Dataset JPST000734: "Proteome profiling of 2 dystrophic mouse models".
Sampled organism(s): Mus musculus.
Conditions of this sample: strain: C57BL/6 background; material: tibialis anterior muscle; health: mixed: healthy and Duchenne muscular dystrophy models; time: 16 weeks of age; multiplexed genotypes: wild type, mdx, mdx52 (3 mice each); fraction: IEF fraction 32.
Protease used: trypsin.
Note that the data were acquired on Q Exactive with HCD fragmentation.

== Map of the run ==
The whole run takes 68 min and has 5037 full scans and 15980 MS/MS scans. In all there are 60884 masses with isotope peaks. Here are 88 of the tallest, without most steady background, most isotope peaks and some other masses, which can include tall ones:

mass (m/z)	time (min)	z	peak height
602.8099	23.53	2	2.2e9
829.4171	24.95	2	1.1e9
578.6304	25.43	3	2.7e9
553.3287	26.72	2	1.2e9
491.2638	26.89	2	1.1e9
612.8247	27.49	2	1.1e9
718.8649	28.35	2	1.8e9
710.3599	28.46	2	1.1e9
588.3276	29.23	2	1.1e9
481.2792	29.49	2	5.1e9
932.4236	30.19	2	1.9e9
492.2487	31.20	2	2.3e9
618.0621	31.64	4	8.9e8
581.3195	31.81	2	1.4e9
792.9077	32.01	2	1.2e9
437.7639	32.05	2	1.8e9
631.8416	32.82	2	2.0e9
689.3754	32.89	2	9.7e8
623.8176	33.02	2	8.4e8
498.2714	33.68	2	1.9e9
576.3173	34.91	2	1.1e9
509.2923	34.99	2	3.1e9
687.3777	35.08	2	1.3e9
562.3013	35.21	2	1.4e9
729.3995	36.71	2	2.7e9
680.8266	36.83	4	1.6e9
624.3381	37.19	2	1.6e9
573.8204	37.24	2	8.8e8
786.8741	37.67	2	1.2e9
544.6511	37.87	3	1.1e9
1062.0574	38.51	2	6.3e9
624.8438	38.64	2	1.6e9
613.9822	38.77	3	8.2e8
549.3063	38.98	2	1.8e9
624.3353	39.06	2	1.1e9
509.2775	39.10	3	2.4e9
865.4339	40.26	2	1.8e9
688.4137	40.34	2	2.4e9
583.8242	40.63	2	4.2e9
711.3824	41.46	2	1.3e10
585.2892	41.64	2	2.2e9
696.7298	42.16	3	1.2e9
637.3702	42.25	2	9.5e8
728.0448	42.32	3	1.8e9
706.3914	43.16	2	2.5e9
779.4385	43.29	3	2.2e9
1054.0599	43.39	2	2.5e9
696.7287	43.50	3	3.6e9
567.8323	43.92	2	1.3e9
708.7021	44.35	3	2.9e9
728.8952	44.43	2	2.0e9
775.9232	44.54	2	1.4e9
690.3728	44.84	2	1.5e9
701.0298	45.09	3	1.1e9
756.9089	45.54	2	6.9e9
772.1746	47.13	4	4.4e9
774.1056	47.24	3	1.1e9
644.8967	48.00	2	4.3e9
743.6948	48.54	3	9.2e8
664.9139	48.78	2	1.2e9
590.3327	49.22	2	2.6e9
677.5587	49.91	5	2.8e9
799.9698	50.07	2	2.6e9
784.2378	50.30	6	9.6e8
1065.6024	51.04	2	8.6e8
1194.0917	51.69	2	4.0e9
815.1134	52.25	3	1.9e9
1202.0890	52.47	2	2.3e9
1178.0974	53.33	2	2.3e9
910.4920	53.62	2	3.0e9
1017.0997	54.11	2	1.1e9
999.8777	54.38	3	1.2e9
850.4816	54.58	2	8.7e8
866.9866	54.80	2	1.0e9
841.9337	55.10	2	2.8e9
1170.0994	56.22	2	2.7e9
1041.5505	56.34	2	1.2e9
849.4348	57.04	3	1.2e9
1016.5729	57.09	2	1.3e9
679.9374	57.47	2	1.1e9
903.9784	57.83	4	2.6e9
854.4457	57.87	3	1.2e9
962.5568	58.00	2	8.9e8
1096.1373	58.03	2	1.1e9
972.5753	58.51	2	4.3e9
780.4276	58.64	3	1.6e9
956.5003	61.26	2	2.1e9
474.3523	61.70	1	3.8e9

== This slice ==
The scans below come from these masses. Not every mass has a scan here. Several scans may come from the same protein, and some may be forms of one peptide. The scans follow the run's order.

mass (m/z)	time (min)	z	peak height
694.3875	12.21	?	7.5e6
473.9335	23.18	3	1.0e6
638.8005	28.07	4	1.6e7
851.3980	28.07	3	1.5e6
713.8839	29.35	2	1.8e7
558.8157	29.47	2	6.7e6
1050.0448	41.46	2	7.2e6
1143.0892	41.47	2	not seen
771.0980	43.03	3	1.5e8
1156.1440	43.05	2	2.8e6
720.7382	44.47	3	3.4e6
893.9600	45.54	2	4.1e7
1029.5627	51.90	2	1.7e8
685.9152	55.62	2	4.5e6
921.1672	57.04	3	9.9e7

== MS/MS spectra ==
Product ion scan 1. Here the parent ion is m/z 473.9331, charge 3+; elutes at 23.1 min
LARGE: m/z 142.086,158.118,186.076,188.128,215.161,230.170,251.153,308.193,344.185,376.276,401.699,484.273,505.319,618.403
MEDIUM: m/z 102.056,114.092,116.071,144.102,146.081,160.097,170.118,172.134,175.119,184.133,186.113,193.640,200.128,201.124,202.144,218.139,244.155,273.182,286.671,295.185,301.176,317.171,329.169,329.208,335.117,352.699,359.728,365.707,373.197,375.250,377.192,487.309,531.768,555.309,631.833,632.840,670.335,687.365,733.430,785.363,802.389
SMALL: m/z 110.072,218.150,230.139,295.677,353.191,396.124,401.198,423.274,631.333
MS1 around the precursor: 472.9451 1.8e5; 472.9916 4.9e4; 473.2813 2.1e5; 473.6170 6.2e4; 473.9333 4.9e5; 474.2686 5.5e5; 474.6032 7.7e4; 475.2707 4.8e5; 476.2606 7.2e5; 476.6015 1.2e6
Rank 1: (+229.16)-RDADDLEK(+229.16) (confidence 99%)
Protein: Spectrin alpha chain, erythrocytic 1 (Spta1, P08032)
Ion assignments:
* 344.185 = b4²⁺
* 401.699 = b5²⁺
* 376.276 = y1
* 230.170 = cleaved tag
* 251.153 = b2²⁺
* 505.319 = y2
* 618.403 = y3
* 484.273 = b2-NH3
* 785.363 = b5-NH3
* 733.430 = y4
* 487.309 = y2-H2O
* 555.309 = b3-NH3
* 193.640 = b1²⁺
* 670.335 = b4-NH3
* 286.671 = b3²⁺
* 244.155 = y2-H2O²⁺
* 102.056 = imm(E)
* 802.389 = b5
* 687.365 = b4

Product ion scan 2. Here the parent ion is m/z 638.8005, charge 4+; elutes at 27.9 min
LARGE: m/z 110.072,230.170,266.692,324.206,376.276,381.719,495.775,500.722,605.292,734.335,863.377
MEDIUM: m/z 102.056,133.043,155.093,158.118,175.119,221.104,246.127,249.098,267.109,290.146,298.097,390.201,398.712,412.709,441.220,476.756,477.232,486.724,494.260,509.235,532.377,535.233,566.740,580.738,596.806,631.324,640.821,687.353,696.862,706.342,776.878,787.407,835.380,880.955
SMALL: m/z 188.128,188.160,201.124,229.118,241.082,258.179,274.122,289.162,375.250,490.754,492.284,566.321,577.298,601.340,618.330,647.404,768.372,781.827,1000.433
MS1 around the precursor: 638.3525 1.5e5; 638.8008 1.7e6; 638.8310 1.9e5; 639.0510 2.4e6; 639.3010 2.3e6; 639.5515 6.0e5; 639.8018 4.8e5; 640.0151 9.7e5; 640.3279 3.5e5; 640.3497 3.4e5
Rank 1: (+229.16)-C(+57.02)SQEEHC(+57.02)LSSDLDDDRK(+229.16) (confidence 99%)
Protein: LIM and cysteine-rich domains protein 1 (Lmcd1, Q8VEE1)
Ion assignments:
* 110.072 = imm(H)
* 324.206 = y3²⁺
* 230.170 = cleaved tag
* 266.692 = y2²⁺
* 863.377 = b5
* 495.775 = y6²⁺
* 734.335 = b4
* 381.719 = y4²⁺
* 500.722 = b6²⁺
* 376.276 = y1
* 605.292 = b3
* 696.862 = y10²⁺
* 776.878 = y11²⁺
* 390.201 = b1
* 246.127 = int. C(+57.02)L-CO
* 835.380 = a5
* 580.738 = b7²⁺
* 102.056 = imm(E)
* 706.342 = a4
* 249.098 = int. EH-H2O
* 298.097 = int. HC(+57.02)
* 477.232 = b2
* 133.043 = imm(C(cam))
* 596.806 = y8²⁺
* 532.377 = y2
* 267.109 = int. EH
* 229.118 = int. DL
* 577.298 = a3
* 768.372 = y11-NH3²⁺
* 274.122 = int. C(+57.02)L
* 781.827 = b11²⁺
* 647.404 = y3
* 258.179 = y2-NH3²⁺
* 201.124 = int. LS
* 1000.433 = b6

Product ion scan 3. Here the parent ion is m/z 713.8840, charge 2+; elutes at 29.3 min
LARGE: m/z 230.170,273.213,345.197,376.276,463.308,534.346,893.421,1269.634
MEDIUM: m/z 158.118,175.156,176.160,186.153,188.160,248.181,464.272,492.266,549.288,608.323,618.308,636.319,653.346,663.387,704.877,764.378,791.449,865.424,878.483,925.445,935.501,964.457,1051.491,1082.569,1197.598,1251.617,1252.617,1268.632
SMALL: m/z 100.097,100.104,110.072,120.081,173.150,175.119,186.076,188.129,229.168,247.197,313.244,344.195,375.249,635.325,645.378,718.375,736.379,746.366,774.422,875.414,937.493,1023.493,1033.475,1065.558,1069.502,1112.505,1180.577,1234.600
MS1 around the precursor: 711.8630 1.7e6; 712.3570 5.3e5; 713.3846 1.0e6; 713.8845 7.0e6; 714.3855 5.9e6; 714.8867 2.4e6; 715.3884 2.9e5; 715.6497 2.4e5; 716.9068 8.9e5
Rank 1: (+229.16)-DFGSQEASK(+229.16) (confidence 99%)
Protein: von Willebrand factor A domain-containing protein 5A (Vwa5a, Q99KC8)
Ion assignments:
* 230.170 = cleaved tag
* 345.197 = b1
* 534.346 = y3
* 893.421 = b6
* 376.276 = y1
* 463.308 = y2
* 492.266 = b2
* 1082.569 = y8
* 935.501 = y7
* 764.378 = b5
* 464.272 = a2
* 549.288 = b3
* 663.387 = y4
* 964.457 = b7
* 636.319 = b4
* 704.877 = prec-H2O²⁺
* 608.323 = a4
* 865.424 = a6
* 878.483 = y6
* 618.308 = b4-H2O
* 1051.491 = b8
* 791.449 = y5
* 645.378 = y4-H2O
* 736.379 = a5
* 746.366 = b5-H2O
* 774.422 = y5-NH3
* 120.081 = imm(F)
* 1033.475 = b8-H2O
* 875.414 = b6-H2O
* 1023.493 = a8

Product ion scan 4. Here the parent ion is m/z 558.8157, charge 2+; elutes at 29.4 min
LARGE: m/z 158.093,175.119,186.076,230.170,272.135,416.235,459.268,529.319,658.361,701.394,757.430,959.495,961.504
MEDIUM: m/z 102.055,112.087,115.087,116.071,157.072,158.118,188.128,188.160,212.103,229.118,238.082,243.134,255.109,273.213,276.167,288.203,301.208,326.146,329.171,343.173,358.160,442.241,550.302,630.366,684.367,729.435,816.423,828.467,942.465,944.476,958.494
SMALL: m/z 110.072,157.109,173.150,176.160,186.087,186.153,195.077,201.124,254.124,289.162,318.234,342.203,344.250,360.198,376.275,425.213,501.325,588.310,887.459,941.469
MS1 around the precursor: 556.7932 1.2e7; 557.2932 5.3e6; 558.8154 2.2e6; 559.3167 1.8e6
Rank 1: (+229.16)-ADLEVANR (confidence 99%)
Protein: Protein fem-1 homolog A-A (Fem1aa, Q9Z2G1) (or a close relative)
Ion assignments:
* 658.361 = b4
* 416.235 = b2
* 175.119 = y1
* 230.170 = cleaved tag
* 701.394 = y6
* 459.268 = y4
* 529.319 = b3
* 757.430 = b5
* 158.093 = y1-NH3
* 272.135 = y2-NH3
* 301.208 = b1
* 630.366 = a4
* 112.087 = imm(R-NH3)
* 828.467 = b6
* 273.213 = a1
* 550.302 = prec-NH3²⁺
* 816.423 = y7
* 343.173 = y3-NH3
* 729.435 = a5
* 243.134 = int. LE
* 442.241 = y4-NH3
* 358.160 = int. DLE
* 102.055 = imm(E)
* 684.367 = y6-NH3
* 229.118 = int. DL
* 201.124 = int. DL-CO
* 289.162 = y2
* 360.198 = y3
* 588.310 = y5
* 157.109 = y1-H2O
* 186.087 = int. AN
* 501.325 = a3
* 342.203 = int. LEV

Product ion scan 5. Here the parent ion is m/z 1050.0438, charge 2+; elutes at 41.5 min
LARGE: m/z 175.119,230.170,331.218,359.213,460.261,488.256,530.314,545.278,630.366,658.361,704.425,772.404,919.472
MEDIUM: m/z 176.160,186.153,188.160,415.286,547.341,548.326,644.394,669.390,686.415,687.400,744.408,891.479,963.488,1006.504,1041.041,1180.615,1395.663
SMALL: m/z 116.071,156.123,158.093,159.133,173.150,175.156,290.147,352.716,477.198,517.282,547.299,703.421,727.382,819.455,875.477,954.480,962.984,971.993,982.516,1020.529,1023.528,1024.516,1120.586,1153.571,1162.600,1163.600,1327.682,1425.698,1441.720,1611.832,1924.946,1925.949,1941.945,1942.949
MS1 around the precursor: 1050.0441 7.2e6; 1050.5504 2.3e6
Rank 1: (+229.16)-EEGLNFPTYDGK(+229.16)DR (confidence 99%)
Protein: Calsequestrin-2 (Casq2, O09161)
Ion assignments:
* 704.425 = y4
* 230.170 = cleaved tag
* 772.404 = b5
* 359.213 = b1
* 488.256 = b2
* 545.278 = b3
* 175.119 = y1
* 331.218 = a1
* 658.361 = b4
* 630.366 = a4
* 530.314 = int. DGK(+229.16)
* 919.472 = b6
* 460.261 = a2
* 891.479 = a6
* 687.400 = y4-NH3
* 1180.615 = y8
* 686.415 = y4-H2O
* 744.408 = a5
* 1395.663 = b10
* 963.488 = b13²⁺ M+1
* 1041.041 = prec-H2O²⁺
* 415.286 = int. GK(+229.16)
* 819.455 = y5
* 962.984 = b13²⁺
* 1163.600 = y8-NH3
* 1327.682 = y9
* 1162.600 = y8-H2O
* 517.282 = a3
* 158.093 = y1-NH3
* 477.198 = int. PTYD
* 1441.720 = y10
* 982.516 = y6
* 290.147 = y2
* 1611.832 = y12
* 954.480 = b13-NH3²⁺

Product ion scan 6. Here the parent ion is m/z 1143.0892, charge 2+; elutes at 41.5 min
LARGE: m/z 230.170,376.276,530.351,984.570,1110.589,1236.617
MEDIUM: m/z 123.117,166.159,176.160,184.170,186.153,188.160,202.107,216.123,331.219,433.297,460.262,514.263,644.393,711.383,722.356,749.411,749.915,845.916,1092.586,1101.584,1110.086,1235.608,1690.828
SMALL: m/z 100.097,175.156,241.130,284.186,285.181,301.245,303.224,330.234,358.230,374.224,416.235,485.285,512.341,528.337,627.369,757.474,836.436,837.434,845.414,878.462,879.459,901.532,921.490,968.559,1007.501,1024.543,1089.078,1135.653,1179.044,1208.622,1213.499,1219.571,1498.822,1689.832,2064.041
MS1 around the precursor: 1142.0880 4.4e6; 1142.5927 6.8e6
Rank 1: (+229.16)-TEFDREIDM(+15.99)GSLNPGK(+229.16) with an M+2 precursor (confidence 99%)
Protein: Hexokinase-2 (Hk2, O08528)
Ion assignments:
* 530.351 = y3
* 230.170 = cleaved tag
* 376.276 = y1
* 1110.589 = prec-CH4SO²⁺ M+1
* 1236.617 = b8 M+1
* 984.570 = y8-CH4SO
* 1235.608 = b8
* 722.356 = b4
* 644.393 = y4
* 460.262 = b2
* 514.263 = int. DREI
* 433.297 = y2
* 331.219 = b1
* 1110.086 = prec-CH4SO²⁺
* 1690.828 = b13-CH4SO M+1
* 627.369 = y4-NH3
* 512.341 = y3-H2O
* 303.224 = a1
* 901.532 = y7
* 1689.832 = b13-CH4SO
* 879.459 = b5 M+1
* 757.474 = y5
* 1007.501 = b6
* 878.462 = b5

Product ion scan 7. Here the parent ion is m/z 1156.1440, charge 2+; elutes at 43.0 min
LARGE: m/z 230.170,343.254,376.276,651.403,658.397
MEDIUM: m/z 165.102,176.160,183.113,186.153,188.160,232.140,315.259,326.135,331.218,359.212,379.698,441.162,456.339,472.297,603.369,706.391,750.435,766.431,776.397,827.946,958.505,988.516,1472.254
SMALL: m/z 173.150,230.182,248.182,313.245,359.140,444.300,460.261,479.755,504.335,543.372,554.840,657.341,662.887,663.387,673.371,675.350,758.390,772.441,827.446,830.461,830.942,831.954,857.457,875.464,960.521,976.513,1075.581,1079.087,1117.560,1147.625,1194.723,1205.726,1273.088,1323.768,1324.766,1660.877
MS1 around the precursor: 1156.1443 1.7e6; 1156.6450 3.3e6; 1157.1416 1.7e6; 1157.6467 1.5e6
Rank 1: (+229.16)-LLSDNTDEAK(+229.16)DFQK(+229.16) (confidence 99%)
Protein: Tetraspanin-8 (Tspan8, Q8R3G9)
Ion assignments:
* 230.170 = cleaved tag
* 343.254 = b1
* 376.276 = y1
* 651.403 = y3
* 658.397 = b4
* 315.259 = a1
* 456.339 = b2
* 988.516 = b7
* 766.431 = y4
* 976.513 = y13-NH3²⁺
* 960.521 = a7
* 1660.877 = b11
* 1147.625 = prec-NH3²⁺
* 504.335 = y2
* 1194.723 = y6
* 673.371 = int. DEAK(+229.16)
* 1324.766 = y7 M+1
* 772.441 = b5
* 1117.560 = b8
* 1323.768 = y7
* 830.942 = b11²⁺
* 827.446 = y10²⁺
* 543.372 = b3

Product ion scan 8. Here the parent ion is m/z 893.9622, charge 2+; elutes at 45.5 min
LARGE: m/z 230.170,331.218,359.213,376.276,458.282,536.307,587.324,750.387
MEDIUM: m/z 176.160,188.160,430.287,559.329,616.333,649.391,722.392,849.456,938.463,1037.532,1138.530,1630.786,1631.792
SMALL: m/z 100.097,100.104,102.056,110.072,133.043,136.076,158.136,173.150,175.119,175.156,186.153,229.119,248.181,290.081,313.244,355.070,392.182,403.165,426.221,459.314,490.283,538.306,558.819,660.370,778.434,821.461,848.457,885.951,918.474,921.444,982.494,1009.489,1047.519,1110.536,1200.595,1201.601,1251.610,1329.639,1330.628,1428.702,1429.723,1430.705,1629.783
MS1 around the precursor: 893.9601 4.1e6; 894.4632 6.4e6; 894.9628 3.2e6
Rank 1: (+229.16)-EVEYVC(+57.02)ELC(+57.02)K(+229.16) (confidence 99%)
Protein: LIM and cysteine-rich domains protein 1 (Lmcd1, Q8VEE1)
Ion assignments:
* 230.170 = cleaved tag
* 359.213 = b1
* 587.324 = b3
* 331.218 = a1
* 376.276 = y1
* 458.282 = b2
* 750.387 = b4
* 536.307 = y2
* 938.463 = y5
* 430.287 = a2
* 649.391 = y3
* 849.456 = b5
* 559.329 = a3
* 722.392 = a4
* 1138.530 = b7
* 1037.532 = y6
* 778.434 = y4
* 1201.601 = y7 M+1
* 136.076 = imm(Y)
* 1009.489 = b6
* 1200.595 = y7
* 1428.702 = y9
* 290.081 = int. C(+57.02)E
* 403.165 = int. C(+57.02)EL
* 1329.639 = y8
* 229.119 = int. VE
* 1251.610 = b8
* 821.461 = a5
* 133.043 = imm(C(cam))
* 392.182 = int. VEY
* 921.444 = y5-NH3
* 102.056 = imm(E)
* 1110.536 = a7

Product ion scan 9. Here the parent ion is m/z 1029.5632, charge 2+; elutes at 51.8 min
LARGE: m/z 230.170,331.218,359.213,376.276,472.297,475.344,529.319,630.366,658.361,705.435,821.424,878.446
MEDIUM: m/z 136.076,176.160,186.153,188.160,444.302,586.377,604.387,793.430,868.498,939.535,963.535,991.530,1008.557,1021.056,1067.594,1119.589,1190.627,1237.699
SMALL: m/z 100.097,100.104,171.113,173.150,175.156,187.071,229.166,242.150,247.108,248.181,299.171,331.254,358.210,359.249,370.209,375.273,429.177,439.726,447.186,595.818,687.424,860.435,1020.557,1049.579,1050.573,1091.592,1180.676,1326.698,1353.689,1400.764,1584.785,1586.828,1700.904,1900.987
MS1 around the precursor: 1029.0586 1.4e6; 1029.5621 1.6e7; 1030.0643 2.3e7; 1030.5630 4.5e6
Rank 1: (+229.16)-ELGEYGLQAYTEVK(+229.16) (confidence 99%)
Protein: Aldehyde dehydrogenase, mitochondrial (Aldh2, P47738)
Ion assignments:
* 230.170 = cleaved tag
* 359.213 = b1
* 376.276 = y1
* 658.361 = b4
* 475.344 = y2
* 331.218 = a1
* 878.446 = b6
* 472.297 = b2
* 529.319 = b3
* 705.435 = y4
* 630.366 = a4
* 821.424 = b5
* 868.498 = y5
* 991.530 = b7
* 939.535 = y6
* 1119.589 = b8
* 604.387 = y3
* 793.430 = a5
* 444.302 = a2
* 136.076 = imm(Y)
* 1190.627 = b9
* 1237.699 = y9
* 963.535 = a7
* 1067.594 = y7
* 1021.056 = prec-NH3²⁺
* 586.377 = y3-H2O
* 1050.573 = y7-NH3
* 1353.689 = b10
* 1400.764 = y10
* 1020.557 = prec-H2O²⁺
* 359.249 = y1-NH3
* 171.113 = int. LG
* 1586.828 = y12
* 299.171 = int. GLQ
* 1180.676 = y8
* 1049.579 = y7-H2O
* 860.435 = b6-H2O
* 370.209 = int. GLQA
* 1091.592 = a8
* 687.424 = y4-H2O
* 242.150 = int. LQ
* 187.071 = int. GE

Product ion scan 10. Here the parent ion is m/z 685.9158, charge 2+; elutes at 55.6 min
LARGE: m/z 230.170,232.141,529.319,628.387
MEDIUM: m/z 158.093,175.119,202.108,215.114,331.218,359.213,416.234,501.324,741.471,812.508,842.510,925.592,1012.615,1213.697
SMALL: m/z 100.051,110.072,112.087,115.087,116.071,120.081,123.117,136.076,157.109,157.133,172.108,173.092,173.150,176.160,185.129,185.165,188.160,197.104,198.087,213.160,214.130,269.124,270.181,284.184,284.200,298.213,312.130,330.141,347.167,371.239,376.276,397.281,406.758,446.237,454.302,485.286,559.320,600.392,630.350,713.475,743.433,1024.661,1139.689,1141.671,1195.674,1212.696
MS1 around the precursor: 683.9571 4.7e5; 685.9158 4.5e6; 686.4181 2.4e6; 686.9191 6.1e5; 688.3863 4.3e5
Rank 1: (+229.16)-EGIVIALVDGR (confidence 99%)
Protein: Prolyl endopeptidase FAP (Fap, P97321)
Ion assignments:
* 232.141 = y2
* 628.387 = b4
* 529.319 = b3
* 230.170 = cleaved tag
* 812.508 = b6
* 416.234 = b2
* 741.471 = b5
* 501.324 = a3
* 158.093 = y1-NH3
* 359.213 = b1
* 215.114 = y2-NH3
* 331.218 = a1
* 175.119 = y1
* 1012.615 = y10
* 925.592 = b7
* 842.510 = y8
* 1139.689 = b9
* 600.392 = a4
* 112.087 = imm(R-NH3)
* 330.141 = y3-NH3
* 347.167 = y3
* 157.109 = y1-H2O
* 185.129 = int. IA
* 157.133 = int. IA-CO
* 713.475 = a5
* 213.160 = int. IV
* 284.200 = int. VIA
* 559.320 = y5
* 185.165 = int. IV-CO
* 446.237 = y4
* 1024.661 = b8
* 298.213 = int. IAL
* 270.181 = int. GIV
* 397.281 = int. IVIA
* 214.130 = y2-H2O

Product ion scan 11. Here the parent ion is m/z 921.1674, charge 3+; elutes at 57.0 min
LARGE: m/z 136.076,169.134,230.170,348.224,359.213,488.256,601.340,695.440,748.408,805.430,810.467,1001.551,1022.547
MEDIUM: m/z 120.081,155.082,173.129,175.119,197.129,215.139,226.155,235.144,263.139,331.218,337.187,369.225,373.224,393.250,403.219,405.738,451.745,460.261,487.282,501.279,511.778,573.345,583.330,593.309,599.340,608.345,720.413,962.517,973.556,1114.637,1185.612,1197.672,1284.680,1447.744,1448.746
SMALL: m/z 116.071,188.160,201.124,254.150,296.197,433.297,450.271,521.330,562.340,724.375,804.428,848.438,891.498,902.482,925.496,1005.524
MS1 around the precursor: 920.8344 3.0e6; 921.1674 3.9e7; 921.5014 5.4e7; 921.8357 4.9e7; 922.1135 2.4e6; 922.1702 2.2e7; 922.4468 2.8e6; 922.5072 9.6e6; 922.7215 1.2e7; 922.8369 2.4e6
Rank 1: (+229.16)-EEIFGPVLTVYVYPDDK(+229.16)YR (confidence 99%)
Protein: Delta-1-pyrroline-5-carboxylate dehydrogenase, mitochondrial (Aldh4a1, Q8CHT0)
Ion assignments:
* 805.430 = b5
* 488.256 = b2
* 601.340 = b3
* 748.408 = b4
* 169.134 = int. PV-CO
* 1001.551 = b7
* 230.170 = cleaved tag
* 1022.547 = y6
* 136.076 = imm(Y)
* 695.440 = y3
* 348.224 = y3²⁺
* 810.467 = y4
* 359.213 = b1
* 405.738 = y4²⁺
* 197.129 = int. PV
* 120.081 = imm(F)
* 1185.612 = y7
* 175.119 = y1
* 460.261 = a2
* 973.556 = a7
* 573.345 = a3
* 235.144 = int. VY-CO
* 331.218 = a1
* 1448.746 = y9 M+1
* 1447.744 = y9
* 155.082 = int. GP
* 1284.680 = y8
* 511.778 = y6²⁺
* 1197.672 = b9-H2O
* 215.139 = int. LT
* 593.309 = y7²⁺
* 583.330 = b3-H2O
* 1114.637 = b8
* 263.139 = int. VY
* 173.129 = int. TV-CO
* 720.413 = a4
* 254.150 = int. GPV
* 201.124 = int. TV
* 724.375 = y9²⁺
* 1005.524 = y6-NH3
* 521.330 = int. K(+229.16)Y
* 902.482 = b6
* 848.438 = int. PDDK(+229.16)Y
* 925.496 = y5

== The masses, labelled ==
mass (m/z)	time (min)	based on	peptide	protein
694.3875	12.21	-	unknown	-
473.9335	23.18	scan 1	(+229.16)-RDADDLEK(+229.16)	Spta1
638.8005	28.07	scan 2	(+229.16)-C(+57.02)SQEEHC(+57.02)LSSDLDDDRK(+229.16)	Lmcd1
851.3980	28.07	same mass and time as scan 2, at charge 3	(+229.16)-C(+57.02)SQEEHC(+57.02)LSSDLDDDRK(+229.16)	Lmcd1
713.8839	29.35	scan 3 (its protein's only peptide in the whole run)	(+229.16)-DFGSQEASK(+229.16)	Vwa5a (rests on one peptide)
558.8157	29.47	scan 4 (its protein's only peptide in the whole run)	(+229.16)-ADLEVANR	Fem1aa (or a close relative) (rests on one peptide)
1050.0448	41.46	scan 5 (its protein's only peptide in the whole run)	(+229.16)-EEGLNFPTYDGK(+229.16)DR	Casq2 (rests on one peptide)
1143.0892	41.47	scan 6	(+229.16)-TEFDREIDM(+15.99)GSLNPGK(+229.16) with an M+2 precursor	Hk2
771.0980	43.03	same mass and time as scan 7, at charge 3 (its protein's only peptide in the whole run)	(+229.16)-LLSDNTDEAK(+229.16)DFQK(+229.16)	Tspan8 (rests on one peptide)
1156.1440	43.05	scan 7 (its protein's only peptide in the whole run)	(+229.16)-LLSDNTDEAK(+229.16)DFQK(+229.16)	Tspan8 (rests on one peptide)
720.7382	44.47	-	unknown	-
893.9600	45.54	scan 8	(+229.16)-EVEYVC(+57.02)ELC(+57.02)K(+229.16)	Lmcd1
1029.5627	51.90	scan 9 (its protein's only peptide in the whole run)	(+229.16)-ELGEYGLQAYTEVK(+229.16)	Aldh2 (rests on one peptide)
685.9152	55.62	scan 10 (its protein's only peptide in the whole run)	(+229.16)-EGIVIALVDGR	Fap (rests on one peptide)
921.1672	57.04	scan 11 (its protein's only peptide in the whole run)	(+229.16)-EEIFGPVLTVYVYPDDK(+229.16)YR	Aldh4a1 (rests on one peptide)

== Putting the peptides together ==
- Scans 2 and 8: 2 peptides of LIM and cysteine-rich domains protein 1 (Lmcd1, Q8VEE1). These scans cover residues 52-68 and 238-247 of its 365 residues.